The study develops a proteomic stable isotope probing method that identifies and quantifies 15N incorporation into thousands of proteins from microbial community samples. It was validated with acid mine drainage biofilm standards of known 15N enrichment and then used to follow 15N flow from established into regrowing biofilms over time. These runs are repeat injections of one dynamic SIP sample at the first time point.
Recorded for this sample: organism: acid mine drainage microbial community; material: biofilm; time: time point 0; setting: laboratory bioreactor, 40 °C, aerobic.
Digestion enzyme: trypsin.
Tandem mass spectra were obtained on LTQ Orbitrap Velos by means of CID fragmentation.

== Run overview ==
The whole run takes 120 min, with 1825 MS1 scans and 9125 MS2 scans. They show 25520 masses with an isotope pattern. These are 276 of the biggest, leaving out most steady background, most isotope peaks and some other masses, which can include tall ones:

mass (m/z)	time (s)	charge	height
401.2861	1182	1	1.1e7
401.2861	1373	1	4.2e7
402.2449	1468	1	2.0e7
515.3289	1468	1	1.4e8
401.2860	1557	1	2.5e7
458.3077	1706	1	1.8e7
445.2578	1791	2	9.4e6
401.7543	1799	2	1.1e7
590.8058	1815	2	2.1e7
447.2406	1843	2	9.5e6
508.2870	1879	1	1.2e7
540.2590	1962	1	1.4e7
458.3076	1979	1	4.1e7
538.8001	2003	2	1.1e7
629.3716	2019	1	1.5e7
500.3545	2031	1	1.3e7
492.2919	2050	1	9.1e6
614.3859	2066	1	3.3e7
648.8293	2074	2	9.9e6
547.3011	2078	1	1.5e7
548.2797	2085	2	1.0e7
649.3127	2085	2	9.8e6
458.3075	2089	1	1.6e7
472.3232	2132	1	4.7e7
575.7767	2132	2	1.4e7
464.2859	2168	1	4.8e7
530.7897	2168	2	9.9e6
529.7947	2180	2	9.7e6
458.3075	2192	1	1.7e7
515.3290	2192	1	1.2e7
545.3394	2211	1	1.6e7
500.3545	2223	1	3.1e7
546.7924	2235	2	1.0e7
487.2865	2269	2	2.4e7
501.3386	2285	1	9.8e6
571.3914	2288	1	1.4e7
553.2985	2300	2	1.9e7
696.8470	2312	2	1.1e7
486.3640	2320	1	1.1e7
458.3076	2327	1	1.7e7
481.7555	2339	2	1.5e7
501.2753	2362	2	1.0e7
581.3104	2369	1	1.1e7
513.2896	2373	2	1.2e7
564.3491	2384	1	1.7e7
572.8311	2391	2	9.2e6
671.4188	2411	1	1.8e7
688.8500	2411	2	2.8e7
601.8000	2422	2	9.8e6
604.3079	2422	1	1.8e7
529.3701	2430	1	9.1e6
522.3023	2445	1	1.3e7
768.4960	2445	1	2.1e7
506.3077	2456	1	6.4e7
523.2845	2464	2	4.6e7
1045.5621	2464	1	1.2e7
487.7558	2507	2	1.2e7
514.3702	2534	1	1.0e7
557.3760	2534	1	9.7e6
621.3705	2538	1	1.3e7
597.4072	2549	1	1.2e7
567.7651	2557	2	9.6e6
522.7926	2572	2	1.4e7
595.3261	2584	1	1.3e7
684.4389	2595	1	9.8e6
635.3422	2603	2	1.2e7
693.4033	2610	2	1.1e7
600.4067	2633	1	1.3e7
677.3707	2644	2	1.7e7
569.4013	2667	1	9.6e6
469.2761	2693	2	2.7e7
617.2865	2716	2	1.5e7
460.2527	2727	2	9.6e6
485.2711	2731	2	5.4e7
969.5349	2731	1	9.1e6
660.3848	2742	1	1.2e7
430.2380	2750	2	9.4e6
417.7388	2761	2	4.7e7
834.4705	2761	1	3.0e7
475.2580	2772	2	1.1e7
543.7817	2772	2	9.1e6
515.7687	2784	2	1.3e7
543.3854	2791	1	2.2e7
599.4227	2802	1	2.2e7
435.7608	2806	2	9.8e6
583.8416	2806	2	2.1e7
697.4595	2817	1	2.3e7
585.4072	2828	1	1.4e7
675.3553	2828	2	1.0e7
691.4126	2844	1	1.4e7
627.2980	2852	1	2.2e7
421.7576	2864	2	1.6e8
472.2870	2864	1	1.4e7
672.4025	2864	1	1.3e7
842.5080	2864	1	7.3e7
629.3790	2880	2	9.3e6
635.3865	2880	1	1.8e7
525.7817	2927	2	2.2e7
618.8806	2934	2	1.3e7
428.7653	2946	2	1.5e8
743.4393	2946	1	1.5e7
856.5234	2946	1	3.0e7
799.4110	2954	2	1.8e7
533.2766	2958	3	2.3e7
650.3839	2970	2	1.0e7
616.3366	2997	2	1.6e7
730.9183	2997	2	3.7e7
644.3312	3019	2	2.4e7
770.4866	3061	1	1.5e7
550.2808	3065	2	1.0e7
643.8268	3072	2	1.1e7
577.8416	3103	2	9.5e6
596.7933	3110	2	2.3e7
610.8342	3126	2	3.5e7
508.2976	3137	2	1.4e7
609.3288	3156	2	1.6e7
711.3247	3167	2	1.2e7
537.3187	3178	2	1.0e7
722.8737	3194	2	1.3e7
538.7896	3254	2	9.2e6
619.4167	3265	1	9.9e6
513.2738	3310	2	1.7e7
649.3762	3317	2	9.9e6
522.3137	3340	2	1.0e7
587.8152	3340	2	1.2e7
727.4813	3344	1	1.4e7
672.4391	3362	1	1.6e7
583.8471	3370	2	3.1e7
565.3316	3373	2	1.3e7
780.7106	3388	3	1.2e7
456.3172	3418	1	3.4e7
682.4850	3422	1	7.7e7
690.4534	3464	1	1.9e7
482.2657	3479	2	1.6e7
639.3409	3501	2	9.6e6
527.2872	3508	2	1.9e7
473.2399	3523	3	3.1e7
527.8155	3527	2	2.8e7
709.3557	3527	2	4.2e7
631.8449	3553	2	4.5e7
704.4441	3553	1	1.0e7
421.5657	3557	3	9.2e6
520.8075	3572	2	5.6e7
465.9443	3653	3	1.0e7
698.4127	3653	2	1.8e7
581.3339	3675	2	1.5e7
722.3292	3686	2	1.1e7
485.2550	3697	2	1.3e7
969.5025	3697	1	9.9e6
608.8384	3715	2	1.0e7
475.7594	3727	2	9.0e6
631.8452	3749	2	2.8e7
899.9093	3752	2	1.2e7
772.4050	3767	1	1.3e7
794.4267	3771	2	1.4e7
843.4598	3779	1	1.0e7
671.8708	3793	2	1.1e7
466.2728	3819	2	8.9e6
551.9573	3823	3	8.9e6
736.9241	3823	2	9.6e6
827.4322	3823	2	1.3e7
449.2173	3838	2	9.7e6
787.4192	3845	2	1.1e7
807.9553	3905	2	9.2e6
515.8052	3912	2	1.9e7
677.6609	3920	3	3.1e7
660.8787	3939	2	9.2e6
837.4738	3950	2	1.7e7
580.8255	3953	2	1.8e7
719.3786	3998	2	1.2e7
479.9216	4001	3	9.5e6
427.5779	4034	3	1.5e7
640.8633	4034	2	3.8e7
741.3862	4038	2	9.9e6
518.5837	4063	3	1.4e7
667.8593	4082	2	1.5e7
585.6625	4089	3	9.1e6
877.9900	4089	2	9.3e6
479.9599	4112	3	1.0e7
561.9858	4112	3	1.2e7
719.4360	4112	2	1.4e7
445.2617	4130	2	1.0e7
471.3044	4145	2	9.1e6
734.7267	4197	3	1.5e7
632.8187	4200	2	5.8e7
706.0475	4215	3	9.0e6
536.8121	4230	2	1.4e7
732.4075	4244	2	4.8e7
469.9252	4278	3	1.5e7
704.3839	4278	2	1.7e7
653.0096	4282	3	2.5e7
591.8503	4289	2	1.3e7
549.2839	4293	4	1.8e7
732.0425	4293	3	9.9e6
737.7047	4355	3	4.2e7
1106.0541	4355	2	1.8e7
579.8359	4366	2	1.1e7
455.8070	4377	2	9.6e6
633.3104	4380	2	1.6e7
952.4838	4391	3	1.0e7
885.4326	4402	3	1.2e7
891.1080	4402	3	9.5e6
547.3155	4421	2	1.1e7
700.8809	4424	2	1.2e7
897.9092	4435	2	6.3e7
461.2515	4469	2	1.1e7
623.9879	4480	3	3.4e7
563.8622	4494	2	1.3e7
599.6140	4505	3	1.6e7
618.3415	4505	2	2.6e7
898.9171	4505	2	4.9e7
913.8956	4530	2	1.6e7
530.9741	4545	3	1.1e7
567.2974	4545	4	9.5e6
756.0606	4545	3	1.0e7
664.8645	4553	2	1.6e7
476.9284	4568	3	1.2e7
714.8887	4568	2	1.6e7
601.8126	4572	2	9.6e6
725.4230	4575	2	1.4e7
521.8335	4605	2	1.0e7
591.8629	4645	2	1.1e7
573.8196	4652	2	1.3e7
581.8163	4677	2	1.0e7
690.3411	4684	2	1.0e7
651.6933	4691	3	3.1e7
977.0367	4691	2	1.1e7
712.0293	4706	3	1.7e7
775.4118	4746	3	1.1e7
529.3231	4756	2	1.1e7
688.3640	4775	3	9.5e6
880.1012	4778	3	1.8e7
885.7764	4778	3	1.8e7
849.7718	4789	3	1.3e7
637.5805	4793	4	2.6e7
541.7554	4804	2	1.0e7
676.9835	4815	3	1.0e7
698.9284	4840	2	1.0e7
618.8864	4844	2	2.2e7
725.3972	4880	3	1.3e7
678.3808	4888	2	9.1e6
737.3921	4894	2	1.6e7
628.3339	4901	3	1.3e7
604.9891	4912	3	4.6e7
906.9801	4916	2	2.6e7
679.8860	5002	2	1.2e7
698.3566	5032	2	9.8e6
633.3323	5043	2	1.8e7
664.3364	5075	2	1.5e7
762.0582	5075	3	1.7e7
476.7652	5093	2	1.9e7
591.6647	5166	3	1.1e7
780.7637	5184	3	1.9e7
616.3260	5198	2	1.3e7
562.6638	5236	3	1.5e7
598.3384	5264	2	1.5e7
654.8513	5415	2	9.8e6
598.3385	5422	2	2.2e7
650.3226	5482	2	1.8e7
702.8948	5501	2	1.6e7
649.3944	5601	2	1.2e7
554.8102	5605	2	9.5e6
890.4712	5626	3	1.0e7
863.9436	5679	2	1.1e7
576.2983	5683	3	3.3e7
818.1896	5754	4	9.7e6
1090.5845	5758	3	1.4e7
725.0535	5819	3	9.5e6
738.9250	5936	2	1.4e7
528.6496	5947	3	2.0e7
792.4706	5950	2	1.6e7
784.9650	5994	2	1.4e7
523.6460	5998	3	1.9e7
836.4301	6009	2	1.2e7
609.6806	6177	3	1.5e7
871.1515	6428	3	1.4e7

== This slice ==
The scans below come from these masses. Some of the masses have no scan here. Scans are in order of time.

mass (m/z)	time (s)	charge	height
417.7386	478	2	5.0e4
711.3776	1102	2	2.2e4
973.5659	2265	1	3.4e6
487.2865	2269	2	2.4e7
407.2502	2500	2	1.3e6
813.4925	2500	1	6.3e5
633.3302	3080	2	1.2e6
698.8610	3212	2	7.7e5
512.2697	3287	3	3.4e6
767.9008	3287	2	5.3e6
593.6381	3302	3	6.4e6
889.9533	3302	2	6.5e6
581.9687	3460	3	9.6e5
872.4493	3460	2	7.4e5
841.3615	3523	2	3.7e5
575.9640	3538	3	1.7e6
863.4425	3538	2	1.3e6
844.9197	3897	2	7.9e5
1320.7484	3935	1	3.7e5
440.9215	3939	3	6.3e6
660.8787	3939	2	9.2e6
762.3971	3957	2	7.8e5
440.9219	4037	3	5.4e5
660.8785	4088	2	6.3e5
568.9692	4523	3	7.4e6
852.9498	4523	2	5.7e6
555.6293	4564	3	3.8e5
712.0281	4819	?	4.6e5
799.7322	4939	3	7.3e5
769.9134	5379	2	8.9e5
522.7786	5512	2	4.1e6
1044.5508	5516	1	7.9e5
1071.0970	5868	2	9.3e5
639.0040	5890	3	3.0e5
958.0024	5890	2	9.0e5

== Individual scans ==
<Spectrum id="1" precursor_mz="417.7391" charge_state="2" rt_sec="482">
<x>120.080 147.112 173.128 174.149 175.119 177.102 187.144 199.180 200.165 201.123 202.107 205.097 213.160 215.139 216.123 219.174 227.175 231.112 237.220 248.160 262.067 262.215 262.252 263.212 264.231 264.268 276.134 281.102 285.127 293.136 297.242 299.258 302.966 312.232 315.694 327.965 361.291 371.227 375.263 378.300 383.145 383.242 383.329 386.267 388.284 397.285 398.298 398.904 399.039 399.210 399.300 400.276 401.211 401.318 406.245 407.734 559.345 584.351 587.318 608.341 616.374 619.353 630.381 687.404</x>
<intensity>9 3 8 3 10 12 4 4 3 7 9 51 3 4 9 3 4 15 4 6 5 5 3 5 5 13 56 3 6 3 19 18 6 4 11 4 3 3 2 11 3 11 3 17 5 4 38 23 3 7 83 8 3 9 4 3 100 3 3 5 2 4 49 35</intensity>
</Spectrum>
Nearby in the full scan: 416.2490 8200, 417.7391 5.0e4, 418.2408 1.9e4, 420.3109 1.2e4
Peaks accounted for:
147.112  y1 +K
248.160  y2 +T
559.345  y5 +PTI
630.381  y6 +A
315.694  y6(2+)
687.404  y7 +G
205.097  b2 +FG
276.134  b3 +A
587.318  b6 +PTI
177.102  a2
187.144  internal-TI-CO
215.139  internal-TI
120.080  Imm-F
Best match: FGAPTITK - high

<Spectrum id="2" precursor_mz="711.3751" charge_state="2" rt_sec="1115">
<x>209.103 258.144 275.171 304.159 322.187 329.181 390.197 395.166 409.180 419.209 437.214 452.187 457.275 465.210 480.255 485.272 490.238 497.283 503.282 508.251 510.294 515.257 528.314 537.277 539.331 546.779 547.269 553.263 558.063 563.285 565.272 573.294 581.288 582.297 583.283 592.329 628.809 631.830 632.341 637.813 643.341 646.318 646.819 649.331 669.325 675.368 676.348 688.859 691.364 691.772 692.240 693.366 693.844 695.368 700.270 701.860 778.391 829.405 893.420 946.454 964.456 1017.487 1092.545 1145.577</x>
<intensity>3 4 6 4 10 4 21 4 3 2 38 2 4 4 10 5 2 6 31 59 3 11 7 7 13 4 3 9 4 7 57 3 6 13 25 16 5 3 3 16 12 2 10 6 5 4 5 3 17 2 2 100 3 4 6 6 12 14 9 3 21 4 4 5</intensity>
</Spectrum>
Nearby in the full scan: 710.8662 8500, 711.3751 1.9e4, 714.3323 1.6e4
Peaks accounted for:
592.329  y5
778.391  y7 +AD
893.420  y8 +D
964.456  y9 +A
1092.545  y10 +K
546.779  y10(2+)
582.297  y11(2+) +A
631.830  y12(2+) +V
258.144  b3 +TGV
329.181  b4 +A
457.275  b5 +K
528.314  b6 +A
643.341  b7 +D
829.405  b9 +AD
1017.487  b11 +ST
1145.577  b12 +K
573.294  b12(2+)
637.813  b13(2+) +E
946.454  y9-H2O
628.809  b13-H2O(2+)
701.860  parent-H2O(2+)
Best match: TGVAKADADSTKEK with an M+1 precursor - high

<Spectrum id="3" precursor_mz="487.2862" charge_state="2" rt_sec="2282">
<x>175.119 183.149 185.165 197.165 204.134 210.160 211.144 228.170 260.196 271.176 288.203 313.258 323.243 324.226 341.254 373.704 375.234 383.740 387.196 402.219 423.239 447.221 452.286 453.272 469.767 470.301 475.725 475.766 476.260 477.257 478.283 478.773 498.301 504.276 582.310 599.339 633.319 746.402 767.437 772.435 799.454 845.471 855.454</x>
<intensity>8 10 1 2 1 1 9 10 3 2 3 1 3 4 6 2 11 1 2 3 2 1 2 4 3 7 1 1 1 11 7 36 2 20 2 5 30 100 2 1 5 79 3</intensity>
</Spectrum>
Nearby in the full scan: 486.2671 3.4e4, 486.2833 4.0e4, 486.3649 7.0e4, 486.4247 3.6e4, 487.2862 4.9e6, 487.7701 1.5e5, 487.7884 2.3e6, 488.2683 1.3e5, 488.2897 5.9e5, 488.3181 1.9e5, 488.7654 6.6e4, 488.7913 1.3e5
Peaks accounted for:
175.119  y1 +R
288.203  y2 +I
375.234  y3 +S
504.276  y4 +E
633.319  y5 +E
746.402  y6 +I
373.704  y6(2+)
845.471  y7 +V
423.239  y7(2+)
228.170  b2 +KV
341.254  b3 +I
470.301  b4 +E
599.339  b5 +E
799.454  b7 +SI
271.176  y2-NH3
210.160  b2-H2O
211.144  b2-NH3
323.243  b3-H2O
324.226  b3-NH3
452.286  b4-H2O
453.272  b4-NH3
582.310  b5-NH3
313.258  a3
478.283  parent-H2O(2+)
478.773  parent-NH3(2+)
Best match: KVIEESIR - very high

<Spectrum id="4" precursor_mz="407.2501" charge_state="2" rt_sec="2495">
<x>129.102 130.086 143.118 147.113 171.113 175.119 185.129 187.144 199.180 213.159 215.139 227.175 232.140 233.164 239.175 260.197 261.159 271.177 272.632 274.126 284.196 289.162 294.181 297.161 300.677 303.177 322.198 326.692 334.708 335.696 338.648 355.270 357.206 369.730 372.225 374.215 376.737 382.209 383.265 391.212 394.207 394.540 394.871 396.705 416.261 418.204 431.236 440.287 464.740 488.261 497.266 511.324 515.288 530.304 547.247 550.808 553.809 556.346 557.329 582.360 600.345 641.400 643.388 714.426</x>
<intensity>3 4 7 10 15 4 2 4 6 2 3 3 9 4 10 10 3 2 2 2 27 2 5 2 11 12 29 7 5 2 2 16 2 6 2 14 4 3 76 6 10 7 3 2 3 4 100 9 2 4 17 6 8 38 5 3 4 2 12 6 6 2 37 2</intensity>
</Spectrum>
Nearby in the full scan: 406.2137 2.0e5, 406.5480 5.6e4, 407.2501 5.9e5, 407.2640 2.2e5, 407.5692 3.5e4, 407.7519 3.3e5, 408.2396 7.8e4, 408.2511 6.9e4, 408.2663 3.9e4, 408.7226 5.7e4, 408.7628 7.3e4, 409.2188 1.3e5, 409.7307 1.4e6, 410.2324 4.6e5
Peaks accounted for:
175.119  y1 +R
232.140  y2 +G
303.177  y3 +A
374.215  y4 +A
431.236  y5 +G
530.304  y6 +V
643.388  y7 +L
322.198  y7(2+)
714.426  y8 +A
171.113  b2 +VA
284.196  b3 +L
383.265  b4 +V
440.287  b5 +G
511.324  b6 +A
582.360  b7 +A
143.118  a2
355.270  a4
185.129  internal-AL
213.159  internal-LV
Best match: VALVGAAGR - very high

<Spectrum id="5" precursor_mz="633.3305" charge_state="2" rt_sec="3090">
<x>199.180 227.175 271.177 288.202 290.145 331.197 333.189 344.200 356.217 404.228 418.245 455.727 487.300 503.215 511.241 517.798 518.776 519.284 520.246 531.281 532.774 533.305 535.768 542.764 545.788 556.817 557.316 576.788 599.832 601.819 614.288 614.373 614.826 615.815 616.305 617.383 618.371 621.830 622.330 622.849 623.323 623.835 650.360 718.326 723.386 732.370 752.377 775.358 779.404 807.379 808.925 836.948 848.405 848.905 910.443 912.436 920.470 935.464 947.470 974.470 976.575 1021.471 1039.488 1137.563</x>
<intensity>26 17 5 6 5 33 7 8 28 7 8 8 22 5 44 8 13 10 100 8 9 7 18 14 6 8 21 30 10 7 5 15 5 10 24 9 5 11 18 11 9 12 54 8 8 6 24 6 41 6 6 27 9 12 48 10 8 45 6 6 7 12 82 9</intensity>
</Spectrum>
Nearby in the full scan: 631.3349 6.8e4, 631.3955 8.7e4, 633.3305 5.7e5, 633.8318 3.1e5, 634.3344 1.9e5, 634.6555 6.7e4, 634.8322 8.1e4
Peaks accounted for:
331.197  y3 +PSK
487.300  y4 +R
650.360  y5 +Y
779.404  y6 +E
910.443  y7 +M
455.727  y7(2+)
1039.488  y8 +Q(deam)
520.246  y8(2+)
576.788  y9(2+) +I
227.175  b2 +LI
356.217  b3 +Q(deam)
616.305  b5 +ME
935.464  b7 +YR
1021.471  y8-H2O
511.241  y8-H2O(2+)
199.180  a2
503.215  internal-IQ(deam)ME
Best match: LIQ(deam)MEYRPSK - very high

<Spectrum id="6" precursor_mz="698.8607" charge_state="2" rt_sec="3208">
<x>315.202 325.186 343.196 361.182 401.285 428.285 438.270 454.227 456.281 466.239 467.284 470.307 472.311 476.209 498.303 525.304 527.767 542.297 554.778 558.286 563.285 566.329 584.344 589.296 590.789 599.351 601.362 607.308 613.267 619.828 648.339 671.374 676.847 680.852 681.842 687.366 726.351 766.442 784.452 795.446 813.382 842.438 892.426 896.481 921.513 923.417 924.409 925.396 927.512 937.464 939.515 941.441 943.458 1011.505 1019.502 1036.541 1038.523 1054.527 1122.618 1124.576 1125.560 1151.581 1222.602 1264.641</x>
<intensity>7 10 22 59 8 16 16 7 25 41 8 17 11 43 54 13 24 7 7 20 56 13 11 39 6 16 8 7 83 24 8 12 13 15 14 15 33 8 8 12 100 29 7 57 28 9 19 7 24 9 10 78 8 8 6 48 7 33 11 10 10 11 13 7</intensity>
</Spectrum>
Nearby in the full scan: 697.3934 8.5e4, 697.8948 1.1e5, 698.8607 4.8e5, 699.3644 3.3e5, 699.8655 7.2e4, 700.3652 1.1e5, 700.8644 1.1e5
Peaks accounted for:
361.182  y3 +GER
476.209  y4 +D
613.267  y5 +H
726.351  y6 +L
813.382  y7 +S
941.441  y8 +Q
1054.527  y9 +L
527.767  y9(2+)
1125.560  y10 +A
563.285  y10(2+)
619.828  y11(2+) +L
648.339  y12(2+) +G
343.196  b4
456.281  b5 +L
584.344  b6 +Q
671.374  b7 +S
784.452  b8 +L
921.513  b9 +H
1036.541  b10 +D
1222.602  b12 +GE
924.409  y8-NH3
325.186  b4-H2O
438.270  b5-H2O
566.329  b6-H2O
766.442  b8-H2O
315.202  a4
428.285  a5
466.239  internal-QSLH
Best match: TGLALQSLHDGER - very high

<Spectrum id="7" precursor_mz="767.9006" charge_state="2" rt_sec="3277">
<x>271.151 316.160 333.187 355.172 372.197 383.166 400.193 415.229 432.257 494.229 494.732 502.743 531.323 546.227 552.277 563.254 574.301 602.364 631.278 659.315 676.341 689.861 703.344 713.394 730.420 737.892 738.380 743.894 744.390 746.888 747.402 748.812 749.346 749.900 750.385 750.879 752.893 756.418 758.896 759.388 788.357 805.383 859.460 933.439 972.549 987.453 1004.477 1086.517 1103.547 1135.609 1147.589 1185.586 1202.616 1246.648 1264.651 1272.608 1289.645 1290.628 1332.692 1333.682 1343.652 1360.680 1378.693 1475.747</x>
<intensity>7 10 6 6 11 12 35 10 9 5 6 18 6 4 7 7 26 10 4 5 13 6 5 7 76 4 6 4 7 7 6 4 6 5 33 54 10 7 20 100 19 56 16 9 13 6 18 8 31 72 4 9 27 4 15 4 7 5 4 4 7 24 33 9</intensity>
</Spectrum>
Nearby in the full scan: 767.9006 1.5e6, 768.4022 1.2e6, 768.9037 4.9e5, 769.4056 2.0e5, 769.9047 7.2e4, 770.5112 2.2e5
Peaks accounted for:
333.187  y3 +SAR
432.257  y4 +V
531.323  y5 +V
602.364  y6 +A
730.420  y7 +Q
859.460  y8 +E
972.549  y9 +I
1135.609  y10 +Y
1264.651  y11 +E
1378.693  y12 +N
271.151  b2 +RN
400.193  b3 +E
563.254  b4 +Y
676.341  b5 +I
805.383  b6 +E
933.439  b7 +Q
1004.477  b8 +A
502.743  b8(2+)
1103.547  b9 +V
552.277  b9(2+)
1202.616  b10 +V
1289.645  b11 +S
1360.680  b12 +A
316.160  y3-NH3
415.229  y4-NH3
713.394  y7-NH3
1246.648  y11-H2O
383.166  b3-NH3
546.227  b4-NH3
659.315  b5-NH3
788.357  b6-NH3
987.453  b8-NH3
494.229  b8-NH3(2+)
1086.517  b9-NH3
1185.586  b10-NH3
1343.652  b12-NH3
372.197  a3
1332.692  a12
758.896  parent-H2O(2+)
759.388  parent-NH3(2+)
494.732  b8-NH3(2+) M+1
Best match: RNEYIEQAVVSAR - very high

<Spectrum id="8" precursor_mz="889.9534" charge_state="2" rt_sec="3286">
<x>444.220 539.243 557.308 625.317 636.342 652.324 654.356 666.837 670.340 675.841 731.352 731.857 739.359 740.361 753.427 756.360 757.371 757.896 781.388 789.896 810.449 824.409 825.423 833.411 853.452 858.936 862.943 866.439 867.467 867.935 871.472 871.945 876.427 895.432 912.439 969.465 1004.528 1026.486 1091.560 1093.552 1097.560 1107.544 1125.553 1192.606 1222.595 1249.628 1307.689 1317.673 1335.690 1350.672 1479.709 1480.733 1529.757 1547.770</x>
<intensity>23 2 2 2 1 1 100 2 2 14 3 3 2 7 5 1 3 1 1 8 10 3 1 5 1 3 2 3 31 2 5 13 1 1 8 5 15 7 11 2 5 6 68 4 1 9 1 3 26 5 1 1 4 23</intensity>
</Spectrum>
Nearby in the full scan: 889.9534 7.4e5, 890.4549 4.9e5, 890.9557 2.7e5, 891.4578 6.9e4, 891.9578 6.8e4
Peaks accounted for:
444.220  y4
557.308  y5 +L
654.356  y6 +P
753.427  y7 +V
810.449  y8 +G
867.467  y9 +G
1004.528  y10 +H
1091.560  y11 +S
1192.606  y12 +T
1249.628  y13 +G
625.317  y13(2+)
1350.672  y14 +T
675.841  y14(2+)
1479.709  y15 +Q(deam)
740.361  y15(2+)
789.896  y16(2+) +V
833.411  y17(2+) +S
912.439  b9
969.465  b10 +G
1026.486  b11 +G
1125.553  b12 +V
1222.595  b13 +P
1335.690  b14 +L
1547.770  b16 +PD
636.342  y6-H2O
666.837  y14-H2O(2+)
731.352  y15-H2O(2+)
781.388  y16-NH3(2+)
824.409  y17-H2O(2+)
670.340  b7-H2O
757.371  b8-H2O
1107.544  b12-H2O
1317.673  b14-H2O
1529.757  b16-H2O
1097.560  a12
1307.689  a14
731.857  y15-H2O(2+) M+1
Best match: ISVQ(deam)TGTSHGGVPLPDGR - very high

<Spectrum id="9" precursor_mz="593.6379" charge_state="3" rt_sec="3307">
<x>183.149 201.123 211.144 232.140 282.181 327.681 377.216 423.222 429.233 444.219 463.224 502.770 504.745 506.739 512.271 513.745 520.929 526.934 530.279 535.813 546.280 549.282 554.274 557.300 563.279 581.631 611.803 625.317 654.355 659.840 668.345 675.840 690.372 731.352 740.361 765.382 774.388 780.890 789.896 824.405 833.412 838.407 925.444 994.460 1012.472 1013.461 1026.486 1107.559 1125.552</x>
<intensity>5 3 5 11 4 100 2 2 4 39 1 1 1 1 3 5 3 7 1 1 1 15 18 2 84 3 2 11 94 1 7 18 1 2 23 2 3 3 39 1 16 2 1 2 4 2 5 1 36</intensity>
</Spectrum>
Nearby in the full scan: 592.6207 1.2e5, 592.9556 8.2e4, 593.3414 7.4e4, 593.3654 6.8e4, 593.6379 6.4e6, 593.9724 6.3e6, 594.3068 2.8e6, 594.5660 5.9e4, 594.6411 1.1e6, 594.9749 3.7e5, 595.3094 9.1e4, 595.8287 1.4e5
The same neutral mass as scan 8, in a different charge state and at about the same time. Shared peaks include scan 8's y4, y5, y6, y13(2+), y14(2+), y15(2+), y16(2+) and y17(2+).
Peaks accounted for:
232.140  y2 +GR
444.219  y4 +PD
557.300  y5 +L
654.355  y6 +P
327.681  y6(2+)
377.216  y7(2+) +V
502.770  y10(2+) +HGG
546.280  y11(2+) +S
625.317  y13(2+) +GT
675.840  y14(2+) +T
740.361  y15(2+) +Q(deam)
789.896  y16(2+) +V
526.934  y16(3+)
833.412  y17(2+) +S
201.123  b2 +IS
429.233  b4 +VQ(deam)
530.279  b5 +T
1026.486  b11
513.745  b11(2+)
1125.552  b12 +V
563.279  b12(2+)
611.803  b13(2+) +P
668.345  b14(2+) +L
774.388  b16(2+) +PD
731.352  y15-H2O(2+)
780.890  y16-H2O(2+)
824.405  y17-H2O(2+)
282.181  b3-H2O
512.271  b5-H2O
504.745  b11-H2O(2+)
554.274  b12-H2O(2+)
659.840  b14-NH3(2+)
765.382  b16-H2O(2+)
183.149  internal-PL-CO
211.144  internal-PL
423.222  internal-PLPD
Best match: ISVQ(deam)TGTSHGGVPLPDGR - very high

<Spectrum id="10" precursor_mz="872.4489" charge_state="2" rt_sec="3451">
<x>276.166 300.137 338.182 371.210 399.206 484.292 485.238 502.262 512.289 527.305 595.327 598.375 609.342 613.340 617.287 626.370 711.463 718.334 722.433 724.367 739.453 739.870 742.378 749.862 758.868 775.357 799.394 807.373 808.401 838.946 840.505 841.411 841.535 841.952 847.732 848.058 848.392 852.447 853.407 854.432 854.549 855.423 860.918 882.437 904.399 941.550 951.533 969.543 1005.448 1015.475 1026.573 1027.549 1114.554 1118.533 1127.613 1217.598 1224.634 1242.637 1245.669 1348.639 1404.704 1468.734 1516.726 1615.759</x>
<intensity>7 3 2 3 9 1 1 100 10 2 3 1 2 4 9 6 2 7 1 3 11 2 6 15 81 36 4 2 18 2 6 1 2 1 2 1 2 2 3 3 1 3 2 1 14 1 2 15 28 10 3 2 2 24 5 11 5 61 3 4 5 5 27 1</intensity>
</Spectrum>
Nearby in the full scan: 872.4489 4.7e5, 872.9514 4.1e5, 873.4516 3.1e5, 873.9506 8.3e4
Peaks accounted for:
276.166  y2 +TR
502.262  y4 +PE
617.287  y5 +D
718.334  y6 +T
775.357  y7 +G
904.399  y8 +E
1005.448  y9 +T
1118.533  y10 +L
1217.598  y11 +V
1348.639  y12 +M
1516.726  y14 +PA
758.868  y14(2+)
808.401  y15(2+) +V
527.305  b5
626.370  b6 +V
739.453  b7 +L
840.505  b8 +T
969.543  b9 +E
1026.573  b10 +G
1127.613  b11 +T
1242.637  b12 +D
1468.734  b14 +PE
485.238  y4-NH3
749.862  y14-H2O(2+)
799.394  y15-H2O(2+)
609.342  b6-NH3
722.433  b7-NH3
951.533  b9-H2O
1224.634  b12-H2O
598.375  a6
711.463  a7
941.550  a9
300.137  internal-PAM
399.206  internal-VPAM
512.289  internal-PAMVL
613.340  internal-PAMVLT
Best match: KVPAMVLTEGTDPETR - very high

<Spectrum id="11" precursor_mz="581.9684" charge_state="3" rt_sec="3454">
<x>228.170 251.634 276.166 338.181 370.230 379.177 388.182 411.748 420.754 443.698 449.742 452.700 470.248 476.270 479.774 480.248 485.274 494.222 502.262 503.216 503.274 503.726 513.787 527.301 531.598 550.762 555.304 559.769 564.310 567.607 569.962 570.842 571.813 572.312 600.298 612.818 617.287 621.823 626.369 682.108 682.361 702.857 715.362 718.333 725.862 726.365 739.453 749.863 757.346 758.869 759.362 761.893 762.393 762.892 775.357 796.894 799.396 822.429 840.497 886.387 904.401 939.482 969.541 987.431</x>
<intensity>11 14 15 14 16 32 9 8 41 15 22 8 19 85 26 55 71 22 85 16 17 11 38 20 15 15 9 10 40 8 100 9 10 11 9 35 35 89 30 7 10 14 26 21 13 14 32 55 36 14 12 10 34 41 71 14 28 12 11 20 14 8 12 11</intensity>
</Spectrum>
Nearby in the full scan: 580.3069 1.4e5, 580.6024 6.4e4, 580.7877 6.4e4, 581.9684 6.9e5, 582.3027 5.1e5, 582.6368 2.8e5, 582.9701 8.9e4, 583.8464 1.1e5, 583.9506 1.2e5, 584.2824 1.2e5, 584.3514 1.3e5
The same neutral mass as scan 10, in a different charge state and at about the same time. Recurring here: that scan's b9, y2, y4, y5, y6, y7, y8 and y14(2+).
Peaks accounted for:
276.166  y2 +TR
502.262  y4 +PE
251.634  y4(2+)
617.287  y5 +D
718.333  y6 +T
775.357  y7 +G
388.182  y7(2+)
904.401  y8 +E
452.700  y8(2+)
559.769  y10(2+) +LT
758.869  y14(2+)
228.170  b2 +KV
527.301  b5 +PAM
626.369  b6 +V
739.453  b7 +L
370.230  b7(2+)
840.497  b8 +T
420.754  b8(2+)
969.541  b9 +E
485.274  b9(2+)
513.787  b10(2+) +G
564.310  b11(2+) +T
621.823  b12(2+) +D
757.346  y7-H2O
379.177  y7-H2O(2+)
886.387  y8-H2O
443.698  y8-H2O(2+)
987.431  y9-H2O
494.222  y9-H2O(2+)
550.762  y10-H2O(2+)
600.298  y11-H2O(2+)
749.863  y14-H2O(2+)
799.396  y15-H2O(2+)
411.748  b8-H2O(2+)
476.270  b9-H2O(2+)
555.304  b11-H2O(2+)
612.818  b12-H2O(2+)
725.862  b14-H2O(2+)
726.365  b14-H2O(2+) M+1
Best match: KVPAMVLTEGTDPETR - very high

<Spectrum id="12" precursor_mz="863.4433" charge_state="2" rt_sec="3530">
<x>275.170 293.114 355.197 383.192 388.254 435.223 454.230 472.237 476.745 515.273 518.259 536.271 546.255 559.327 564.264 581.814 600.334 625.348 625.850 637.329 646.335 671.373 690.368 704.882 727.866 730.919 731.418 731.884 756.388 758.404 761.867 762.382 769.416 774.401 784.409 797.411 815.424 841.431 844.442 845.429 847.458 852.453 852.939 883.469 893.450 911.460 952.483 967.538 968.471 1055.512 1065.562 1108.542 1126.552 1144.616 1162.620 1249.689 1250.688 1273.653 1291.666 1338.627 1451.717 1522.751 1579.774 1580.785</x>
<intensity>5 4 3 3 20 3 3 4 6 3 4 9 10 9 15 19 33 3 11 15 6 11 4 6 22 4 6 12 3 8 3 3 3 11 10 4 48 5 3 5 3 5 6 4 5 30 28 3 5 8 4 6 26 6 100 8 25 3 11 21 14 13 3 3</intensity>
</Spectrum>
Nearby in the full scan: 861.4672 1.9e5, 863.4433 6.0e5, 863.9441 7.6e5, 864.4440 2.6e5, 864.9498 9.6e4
Peaks accounted for:
275.170  y3 +AGK
388.254  y4 +I
600.334  y6 +PD
671.373  y7 +A
758.404  y8 +S
815.424  y9 +G
952.483  y10 +H
476.745  y10(2+)
1065.562  y11 +I
1162.620  y12 +P
581.814  y12(2+)
1291.666  y13 +E
646.335  y13(2+)
727.866  y14(2+) +Y
784.409  y15(2+) +L
435.223  b4
564.264  b5 +E
774.401  b7 +PI
911.460  b8 +H
1055.512  b10 +GS
1126.552  b11 +A
1338.627  b13 +PD
1451.717  b14 +I
1522.751  b15 +A
1579.774  b16 +G
797.411  y9-H2O
1144.616  y12-H2O
1273.653  y13-H2O
637.329  y13-H2O(2+)
546.255  b5-H2O
756.388  b7-H2O
893.450  b8-H2O
1108.542  b11-H2O
536.271  a5
883.469  a8
293.114  internal-YE
454.230  internal-PDIAG
1580.785  b16 M+1
Best match: TGLYEPIHGSAPDIAGK - very high

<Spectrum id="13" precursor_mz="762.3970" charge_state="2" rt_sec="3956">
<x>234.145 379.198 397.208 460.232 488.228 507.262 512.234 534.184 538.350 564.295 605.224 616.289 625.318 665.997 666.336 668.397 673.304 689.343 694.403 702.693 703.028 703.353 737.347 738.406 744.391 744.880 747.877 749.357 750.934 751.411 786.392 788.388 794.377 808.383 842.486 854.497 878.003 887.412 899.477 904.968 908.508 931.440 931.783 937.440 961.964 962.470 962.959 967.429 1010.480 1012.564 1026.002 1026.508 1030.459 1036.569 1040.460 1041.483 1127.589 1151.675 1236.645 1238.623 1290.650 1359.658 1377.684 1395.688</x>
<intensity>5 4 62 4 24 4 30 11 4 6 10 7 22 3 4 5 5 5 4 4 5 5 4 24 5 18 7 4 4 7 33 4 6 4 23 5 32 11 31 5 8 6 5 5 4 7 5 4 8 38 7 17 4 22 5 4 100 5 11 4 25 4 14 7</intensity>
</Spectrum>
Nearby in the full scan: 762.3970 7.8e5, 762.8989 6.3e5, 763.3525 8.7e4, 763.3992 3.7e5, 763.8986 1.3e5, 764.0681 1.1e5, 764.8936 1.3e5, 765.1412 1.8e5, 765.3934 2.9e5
Peaks accounted for:
234.145  y2 +SK
397.208  y3 +Y
512.234  y4 +D
625.318  y5 +L
738.406  y6 +L
908.508  y8 +GI
1036.569  y10 +GA
1236.645  y12 +AE
488.228  b4
616.289  b6 +GA
673.304  b7 +G
786.392  b8 +I
899.477  b9 +L
1012.564  b10 +L
1127.589  b11 +D
564.295  b11(2+)
1290.650  b12 +Y
1377.684  b13 +S
689.343  b13(2+)
379.198  y3-H2O
460.232  a4
Best match: MRAEGAGILLDYSK - very high

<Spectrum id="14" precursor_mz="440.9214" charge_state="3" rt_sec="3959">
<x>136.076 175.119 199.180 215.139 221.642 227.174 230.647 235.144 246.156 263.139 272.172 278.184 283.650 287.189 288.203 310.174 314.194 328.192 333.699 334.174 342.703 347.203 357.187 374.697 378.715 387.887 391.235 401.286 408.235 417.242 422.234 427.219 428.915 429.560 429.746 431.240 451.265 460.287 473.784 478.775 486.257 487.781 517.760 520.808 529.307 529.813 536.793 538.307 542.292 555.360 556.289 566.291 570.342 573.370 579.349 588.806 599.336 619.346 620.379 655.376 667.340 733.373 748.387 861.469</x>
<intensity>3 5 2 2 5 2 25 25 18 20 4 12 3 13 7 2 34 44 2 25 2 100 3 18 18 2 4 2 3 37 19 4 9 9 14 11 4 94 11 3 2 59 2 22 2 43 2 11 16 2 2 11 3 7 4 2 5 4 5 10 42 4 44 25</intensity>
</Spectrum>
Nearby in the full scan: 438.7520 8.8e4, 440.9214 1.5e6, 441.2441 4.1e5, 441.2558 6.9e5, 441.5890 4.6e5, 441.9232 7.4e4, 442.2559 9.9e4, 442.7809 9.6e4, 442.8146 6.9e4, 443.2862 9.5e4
Peaks accounted for:
175.119  y1 +R
246.156  y2 +A
347.203  y3 +T
460.287  y4 +L
230.647  y4(2+)
573.370  y5 +I
287.189  y5(2+)
529.813  y9(2+)
579.349  y10(2+) +V
263.139  b2 +YV
391.235  b3 +K
619.346  b5 +VQ(deam)
310.174  b5(2+)
748.387  b6 +E
374.697  b6(2+)
861.469  b7 +I
431.240  b7(2+)
487.781  b8(2+) +L
538.307  b9(2+) +T
221.642  y4-H2O(2+)
555.360  y5-H2O
278.184  y5-H2O(2+)
342.703  y6-H2O(2+)
520.808  y9-H2O(2+)
570.342  y10-H2O(2+)
422.234  b7-H2O(2+)
478.775  b8-H2O(2+)
235.144  a2
199.180  internal-IL-CO
215.139  internal-LT
227.174  internal-IL
486.257  internal-KVQ(deam)E
136.076  Imm-Y
Best match: YVKVQ(deam)EILTAR - very high

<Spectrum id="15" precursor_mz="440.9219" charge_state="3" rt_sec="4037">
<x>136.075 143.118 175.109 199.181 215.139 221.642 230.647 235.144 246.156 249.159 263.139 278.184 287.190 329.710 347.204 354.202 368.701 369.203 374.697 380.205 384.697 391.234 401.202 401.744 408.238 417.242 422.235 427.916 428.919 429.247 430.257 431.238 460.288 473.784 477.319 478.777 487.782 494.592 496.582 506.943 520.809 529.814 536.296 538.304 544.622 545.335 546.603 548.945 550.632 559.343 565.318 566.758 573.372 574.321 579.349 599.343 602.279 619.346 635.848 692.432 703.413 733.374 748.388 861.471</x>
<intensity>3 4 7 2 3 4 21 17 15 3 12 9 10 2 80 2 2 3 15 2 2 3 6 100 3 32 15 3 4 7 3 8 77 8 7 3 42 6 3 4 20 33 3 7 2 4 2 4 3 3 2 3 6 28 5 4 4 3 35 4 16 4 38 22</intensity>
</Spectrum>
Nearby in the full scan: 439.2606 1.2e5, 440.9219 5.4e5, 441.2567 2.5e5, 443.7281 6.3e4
The same precursor as scan 14. Shared peaks include that scan's y2, y3, y4, y4(2+), y5, y5(2+), y9(2+) and y10(2+).
Peaks accounted for:
246.156  y2 +AR
347.204  y3 +T
460.288  y4 +L
230.647  y4(2+)
573.372  y5 +I
287.190  y5(2+)
529.814  y9(2+)
579.349  y10(2+) +V
263.139  b2 +YV
391.234  b3 +K
619.346  b5 +VQ(deam)
748.388  b6 +E
374.697  b6(2+)
861.471  b7 +I
431.238  b7(2+)
487.782  b8(2+) +L
538.304  b9(2+) +T
221.642  y4-H2O(2+)
278.184  y5-H2O(2+)
520.809  y9-H2O(2+)
422.235  b7-H2O(2+)
478.777  b8-H2O(2+)
235.144  a2
215.139  internal-LT
136.075  Imm-Y
Best match: YVKVQ(deam)EILTAR - very high

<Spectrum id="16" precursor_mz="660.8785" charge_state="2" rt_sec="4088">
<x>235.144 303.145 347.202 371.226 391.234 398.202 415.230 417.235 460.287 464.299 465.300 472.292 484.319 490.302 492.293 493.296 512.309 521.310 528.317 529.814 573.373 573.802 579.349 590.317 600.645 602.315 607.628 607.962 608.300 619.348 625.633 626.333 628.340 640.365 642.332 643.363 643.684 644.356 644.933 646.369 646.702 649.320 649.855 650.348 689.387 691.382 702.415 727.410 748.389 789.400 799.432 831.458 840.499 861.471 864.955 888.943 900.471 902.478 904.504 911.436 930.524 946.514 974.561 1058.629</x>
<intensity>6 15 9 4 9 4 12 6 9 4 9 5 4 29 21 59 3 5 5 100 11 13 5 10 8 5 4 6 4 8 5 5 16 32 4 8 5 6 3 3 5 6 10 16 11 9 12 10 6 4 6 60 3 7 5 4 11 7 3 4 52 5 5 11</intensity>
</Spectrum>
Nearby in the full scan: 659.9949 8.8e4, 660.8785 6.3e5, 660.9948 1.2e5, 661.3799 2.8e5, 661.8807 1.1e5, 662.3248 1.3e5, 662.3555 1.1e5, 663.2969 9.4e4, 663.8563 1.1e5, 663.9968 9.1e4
Same neutral mass as scan 14, in a different charge state, but 2 min later. Shared peaks include scan 14's b5, b6, b7, y3, y4, y5, y9(2+) and y10(2+).
Peaks accounted for:
347.202  y3 +TAR
460.287  y4 +L
573.373  y5 +I
702.415  y6 +E
831.458  y7 +Q(deam)
930.524  y8 +V
1058.629  y9 +K
529.814  y9(2+)
579.349  y10(2+) +V
391.234  b3 +YVK
490.302  b4 +V
619.348  b5 +Q(deam)
748.389  b6 +E
861.471  b7 +I
974.561  b8 +L
472.292  b4-H2O
602.315  b5-NH3
235.144  a2
Best match: YVKVQ(deam)EILTAR - very high

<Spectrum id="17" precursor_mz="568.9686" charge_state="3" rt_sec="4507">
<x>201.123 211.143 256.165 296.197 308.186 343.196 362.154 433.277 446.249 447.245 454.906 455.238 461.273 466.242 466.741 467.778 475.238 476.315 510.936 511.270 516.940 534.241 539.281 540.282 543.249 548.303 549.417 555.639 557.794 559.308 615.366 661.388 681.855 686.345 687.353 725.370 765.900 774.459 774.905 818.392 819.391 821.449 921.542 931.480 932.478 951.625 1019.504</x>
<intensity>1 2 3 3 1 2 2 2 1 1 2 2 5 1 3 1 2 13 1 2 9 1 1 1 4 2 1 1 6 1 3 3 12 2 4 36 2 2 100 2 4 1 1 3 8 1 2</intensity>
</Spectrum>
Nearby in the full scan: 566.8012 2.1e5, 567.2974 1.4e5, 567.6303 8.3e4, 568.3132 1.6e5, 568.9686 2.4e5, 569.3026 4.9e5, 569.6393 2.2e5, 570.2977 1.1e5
Peaks accounted for:
681.855  y11(2+)
725.370  y12(2+) +S
774.905  y13(2+) +V
516.940  y13(3+)
256.165  b3 +GVV
343.196  b4 +S
475.238  y8-NH3(2+)
765.900  y13-H2O(2+)
Best match: GVVSPWLEVDKNSFK - high

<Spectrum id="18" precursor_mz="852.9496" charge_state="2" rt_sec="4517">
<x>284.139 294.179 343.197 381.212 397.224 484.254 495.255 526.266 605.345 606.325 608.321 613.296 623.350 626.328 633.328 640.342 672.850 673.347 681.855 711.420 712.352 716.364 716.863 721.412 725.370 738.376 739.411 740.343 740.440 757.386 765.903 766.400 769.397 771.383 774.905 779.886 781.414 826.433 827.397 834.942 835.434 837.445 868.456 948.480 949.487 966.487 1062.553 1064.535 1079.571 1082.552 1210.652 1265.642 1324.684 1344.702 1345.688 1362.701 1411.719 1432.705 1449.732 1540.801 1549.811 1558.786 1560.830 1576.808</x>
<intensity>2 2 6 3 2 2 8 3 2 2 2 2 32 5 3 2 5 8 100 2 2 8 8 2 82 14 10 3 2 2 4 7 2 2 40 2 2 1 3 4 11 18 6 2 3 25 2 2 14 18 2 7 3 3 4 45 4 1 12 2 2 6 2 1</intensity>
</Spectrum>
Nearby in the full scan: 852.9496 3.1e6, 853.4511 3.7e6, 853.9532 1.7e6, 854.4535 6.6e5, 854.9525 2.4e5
The same neutral mass as scan 17, at another charge and at about the same time. Recurring here: that scan's b4, y11(2+), y12(2+) and y13(2+).
Peaks accounted for:
294.179  y2 +FK
381.212  y3 +S
495.255  y4 +N
623.350  y5 +K
738.376  y6 +D
837.445  y7 +V
966.487  y8 +E
1079.571  y9 +L
1265.642  y10 +W
633.328  y10(2+)
1362.701  y11 +P
681.855  y11(2+)
1449.732  y12 +S
725.370  y12(2+)
774.905  y13(2+) +V
343.197  b4
626.328  b6 +PW
739.411  b7 +L
868.456  b8 +E
1082.552  b10 +VD
1210.652  b11 +K
1324.684  b12 +N
1411.719  b13 +S
1558.786  b14 +F
606.325  y5-NH3
948.480  y8-H2O
1062.553  y9-NH3
1344.702  y11-H2O
672.850  y11-H2O(2+)
673.347  y11-NH3(2+)
1432.705  y12-NH3
716.364  y12-H2O(2+)
716.863  y12-NH3(2+)
765.903  y13-H2O(2+)
608.321  b6-H2O
1064.535  b10-H2O
771.383  b14-NH3(2+)
711.420  a7
284.139  internal-PW
397.224  internal-PWL
484.254  internal-SPWL
526.266  internal-PWLE
766.400  y13-H2O(2+) M+1
949.487  y8-H2O M+1
Best match: GVVSPWLEVDKNSFK - very high

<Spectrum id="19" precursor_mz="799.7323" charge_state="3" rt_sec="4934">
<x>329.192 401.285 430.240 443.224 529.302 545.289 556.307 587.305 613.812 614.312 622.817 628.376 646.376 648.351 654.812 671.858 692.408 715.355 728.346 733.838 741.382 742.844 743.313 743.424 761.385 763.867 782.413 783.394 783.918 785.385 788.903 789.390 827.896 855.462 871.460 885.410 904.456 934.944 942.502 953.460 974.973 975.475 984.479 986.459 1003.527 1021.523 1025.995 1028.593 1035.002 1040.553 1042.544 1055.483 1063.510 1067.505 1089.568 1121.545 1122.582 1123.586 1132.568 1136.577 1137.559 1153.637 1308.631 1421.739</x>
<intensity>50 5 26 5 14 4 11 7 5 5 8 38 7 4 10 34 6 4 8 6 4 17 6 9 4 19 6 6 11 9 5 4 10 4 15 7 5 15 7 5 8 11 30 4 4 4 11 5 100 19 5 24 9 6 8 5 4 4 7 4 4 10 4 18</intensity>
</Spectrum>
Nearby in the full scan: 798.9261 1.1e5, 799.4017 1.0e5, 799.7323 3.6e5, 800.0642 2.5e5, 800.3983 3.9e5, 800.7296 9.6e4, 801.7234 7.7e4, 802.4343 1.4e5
Peaks accounted for:
329.192  y3 +GPR
430.240  y4 +T
628.376  y6 +VV
871.460  y9 +AGD
942.502  y10 +A
1089.568  y11 +F
545.289  y11(2+)
671.858  y14(2+) +PGV
1055.483  b10
1308.631  b13 +PGV
654.812  b13(2+)
728.346  b14(2+) +F
763.867  b15(2+) +A
827.896  b17(2+) +AG
885.410  b18(2+) +D
934.944  b19(2+) +V
984.479  b20(2+) +V
1035.002  b21(2+) +T
1063.510  b22(2+) +G
782.413  y8-H2O
783.394  y8-NH3
975.475  b20-H2O(2+)
1025.995  b21-H2O(2+)
Best match: AN(deam)IHSMETGIPGVFAAGDVVTGPR - moderate

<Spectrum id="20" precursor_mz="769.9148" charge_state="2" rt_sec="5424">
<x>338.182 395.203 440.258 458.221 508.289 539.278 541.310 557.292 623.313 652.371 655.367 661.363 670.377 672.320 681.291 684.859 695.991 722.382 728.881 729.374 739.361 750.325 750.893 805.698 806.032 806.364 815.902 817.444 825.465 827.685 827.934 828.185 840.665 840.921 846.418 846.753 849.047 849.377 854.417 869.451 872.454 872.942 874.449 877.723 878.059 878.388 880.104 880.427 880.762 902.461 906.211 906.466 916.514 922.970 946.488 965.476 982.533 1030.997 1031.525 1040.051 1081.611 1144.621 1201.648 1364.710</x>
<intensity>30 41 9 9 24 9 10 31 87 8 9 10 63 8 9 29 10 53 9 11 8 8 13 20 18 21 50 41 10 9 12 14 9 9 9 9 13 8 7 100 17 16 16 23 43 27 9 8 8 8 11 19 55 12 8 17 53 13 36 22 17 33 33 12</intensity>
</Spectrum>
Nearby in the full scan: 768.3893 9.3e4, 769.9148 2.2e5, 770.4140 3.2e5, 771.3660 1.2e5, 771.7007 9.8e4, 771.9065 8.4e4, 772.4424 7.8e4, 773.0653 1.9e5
Peaks accounted for:
338.182  y2 +YR
395.203  y3 +G
508.289  y4 +L
623.313  y5 +D
722.382  y6 +V
869.451  y7 +F
982.533  y8 +L
1081.611  y9 +V
541.310  y9(2+)
684.859  y12(2+) +TGE
458.221  b5
557.292  b6 +V
670.377  b7 +L
817.444  b8 +F
916.514  b9 +V
1144.621  b11 +DL
1201.648  b12 +G
1364.710  b13 +Y
539.278  b6-H2O
652.371  b7-H2O
Best match: AVTGEVLFVDLGYR - very high

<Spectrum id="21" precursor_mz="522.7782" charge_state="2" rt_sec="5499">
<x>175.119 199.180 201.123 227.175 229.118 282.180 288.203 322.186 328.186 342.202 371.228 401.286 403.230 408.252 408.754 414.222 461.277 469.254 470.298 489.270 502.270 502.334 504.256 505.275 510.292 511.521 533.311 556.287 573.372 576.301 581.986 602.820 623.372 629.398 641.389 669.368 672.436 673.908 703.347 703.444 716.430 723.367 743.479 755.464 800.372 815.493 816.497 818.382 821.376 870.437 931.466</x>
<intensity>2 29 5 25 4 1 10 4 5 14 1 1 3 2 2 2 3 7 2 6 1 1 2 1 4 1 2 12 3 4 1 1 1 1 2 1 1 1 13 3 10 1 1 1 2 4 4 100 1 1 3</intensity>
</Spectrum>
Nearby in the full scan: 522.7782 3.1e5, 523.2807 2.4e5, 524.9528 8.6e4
Peaks accounted for:
175.119  y1 +R
322.186  y2 +F
469.254  y3 +F
556.287  y4 +S
818.382  y6 +DF
931.466  y7 +I
227.175  b2 +II
342.202  b3 +D
489.270  b4 +F
576.301  b5 +S
723.367  b6 +F
870.437  b7 +F
800.372  y6-H2O
199.180  a2
461.277  a4
201.123  internal-ID-CO
229.118  internal-ID
Best match: IIDFSFFR - very high

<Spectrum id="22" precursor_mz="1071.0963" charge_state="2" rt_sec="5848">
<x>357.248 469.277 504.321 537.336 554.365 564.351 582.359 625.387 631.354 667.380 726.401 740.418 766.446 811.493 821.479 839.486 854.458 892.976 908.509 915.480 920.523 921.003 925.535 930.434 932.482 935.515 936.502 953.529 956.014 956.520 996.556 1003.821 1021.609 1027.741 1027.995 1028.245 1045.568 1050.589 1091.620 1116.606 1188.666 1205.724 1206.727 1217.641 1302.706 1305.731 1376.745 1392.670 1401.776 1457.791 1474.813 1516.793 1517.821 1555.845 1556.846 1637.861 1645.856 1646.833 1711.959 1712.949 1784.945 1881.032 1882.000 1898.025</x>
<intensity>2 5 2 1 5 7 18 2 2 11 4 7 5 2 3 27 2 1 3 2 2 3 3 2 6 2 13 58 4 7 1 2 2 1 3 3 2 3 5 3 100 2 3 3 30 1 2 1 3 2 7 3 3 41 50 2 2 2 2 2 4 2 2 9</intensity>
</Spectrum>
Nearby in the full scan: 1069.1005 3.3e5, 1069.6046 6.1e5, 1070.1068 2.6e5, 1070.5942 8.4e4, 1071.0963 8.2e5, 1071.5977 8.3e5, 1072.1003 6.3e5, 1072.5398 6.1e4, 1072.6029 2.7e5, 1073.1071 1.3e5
Peaks accounted for:
357.248  y3 +IPK
504.321  y4 +F
667.380  y5 +Y
766.446  y6 +V
1091.620  y9 +PEV
1188.666  y10 +P
1302.706  y11 +N
1401.776  y12 +V
1516.793  y13 +D
1645.856  y14 +E
915.480  y16(2+) +IA
625.387  b6
740.418  b7 +D
839.486  b8 +V
953.529  b9 +N
1050.589  b10 +P
1474.813  b14
1637.861  b15 +Y
1784.945  b16 +F
1898.025  b17 +I
956.014  y17-H2O(2+)
956.520  y17-NH3(2+)
821.479  b8-H2O
935.515  b9-H2O
936.502  b9-NH3
1457.791  b14-NH3
811.493  a8
925.535  a9
Best match: LVVIAEDVNPPEVVYFIPK - very high

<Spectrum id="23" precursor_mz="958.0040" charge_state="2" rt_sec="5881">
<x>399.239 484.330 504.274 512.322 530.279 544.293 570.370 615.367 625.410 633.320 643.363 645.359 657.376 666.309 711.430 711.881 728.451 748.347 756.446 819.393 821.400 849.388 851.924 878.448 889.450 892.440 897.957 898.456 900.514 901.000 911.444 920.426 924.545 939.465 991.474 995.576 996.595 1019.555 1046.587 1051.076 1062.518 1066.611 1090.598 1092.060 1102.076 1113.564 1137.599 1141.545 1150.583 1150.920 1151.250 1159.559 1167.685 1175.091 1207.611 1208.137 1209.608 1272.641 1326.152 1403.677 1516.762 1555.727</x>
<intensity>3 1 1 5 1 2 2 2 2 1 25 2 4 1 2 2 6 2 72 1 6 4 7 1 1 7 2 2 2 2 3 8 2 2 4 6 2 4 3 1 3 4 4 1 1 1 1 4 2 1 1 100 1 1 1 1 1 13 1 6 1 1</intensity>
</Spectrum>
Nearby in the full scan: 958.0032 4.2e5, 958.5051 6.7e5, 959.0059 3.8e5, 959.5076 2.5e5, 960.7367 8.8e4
Peaks accounted for:
504.274  y4
633.320  y5 +E
748.347  y6 +D
849.388  y7 +T
920.426  y8 +A
991.474  y9 +A
1062.518  y10 +A
1159.559  y11 +P
1272.641  y12 +I
1403.677  y13 +M
1516.762  y14 +L
851.924  y15(2+) +W
399.239  b3 +IVW
512.322  b4 +L
643.363  b5 +M
756.446  b6 +I
924.545  b8 +PA
995.576  b9 +A
1066.611  b10 +A
1141.545  y11-H2O
484.330  a4
615.367  a5
728.451  a6
530.279  internal-VWLM
544.293  internal-WLMI
Best match: IVWLMIPAAATDETIDR - very high

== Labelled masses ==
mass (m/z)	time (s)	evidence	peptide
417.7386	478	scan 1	FGAPTITK
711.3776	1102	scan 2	TGVAKADADSTKEK with an M+1 precursor
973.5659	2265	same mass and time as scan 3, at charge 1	KVIEESIR
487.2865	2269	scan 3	KVIEESIR
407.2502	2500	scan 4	VALVGAAGR
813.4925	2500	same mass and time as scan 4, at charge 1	VALVGAAGR
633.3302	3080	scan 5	LIQ(deam)MEYRPSK
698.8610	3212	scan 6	TGLALQSLHDGER
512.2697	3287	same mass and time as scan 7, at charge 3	RNEYIEQAVVSAR
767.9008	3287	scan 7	RNEYIEQAVVSAR
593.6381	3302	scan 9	ISVQ(deam)TGTSHGGVPLPDGR
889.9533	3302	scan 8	ISVQ(deam)TGTSHGGVPLPDGR
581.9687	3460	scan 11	KVPAMVLTEGTDPETR
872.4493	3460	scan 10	KVPAMVLTEGTDPETR
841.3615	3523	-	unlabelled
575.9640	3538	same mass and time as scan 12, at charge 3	TGLYEPIHGSAPDIAGK
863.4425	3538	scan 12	TGLYEPIHGSAPDIAGK
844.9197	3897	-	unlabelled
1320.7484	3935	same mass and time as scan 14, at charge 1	YVKVQ(deam)EILTAR
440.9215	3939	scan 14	YVKVQ(deam)EILTAR
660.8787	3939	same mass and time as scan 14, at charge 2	YVKVQ(deam)EILTAR
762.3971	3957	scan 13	MRAEGAGILLDYSK
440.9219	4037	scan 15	YVKVQ(deam)EILTAR
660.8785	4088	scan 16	YVKVQ(deam)EILTAR
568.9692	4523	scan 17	GVVSPWLEVDKNSFK
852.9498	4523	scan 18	GVVSPWLEVDKNSFK
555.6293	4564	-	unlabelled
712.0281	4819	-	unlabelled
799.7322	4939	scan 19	AN(deam)IHSMETGIPGVFAAGDVVTGPR (uncertain)
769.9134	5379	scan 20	AVTGEVLFVDLGYR
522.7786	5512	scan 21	IIDFSFFR
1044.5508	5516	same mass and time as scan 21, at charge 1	IIDFSFFR
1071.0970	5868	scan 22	LVVIAEDVNPPEVVYFIPK
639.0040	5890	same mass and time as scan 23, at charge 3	IVWLMIPAAATDETIDR
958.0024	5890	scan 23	IVWLMIPAAATDETIDR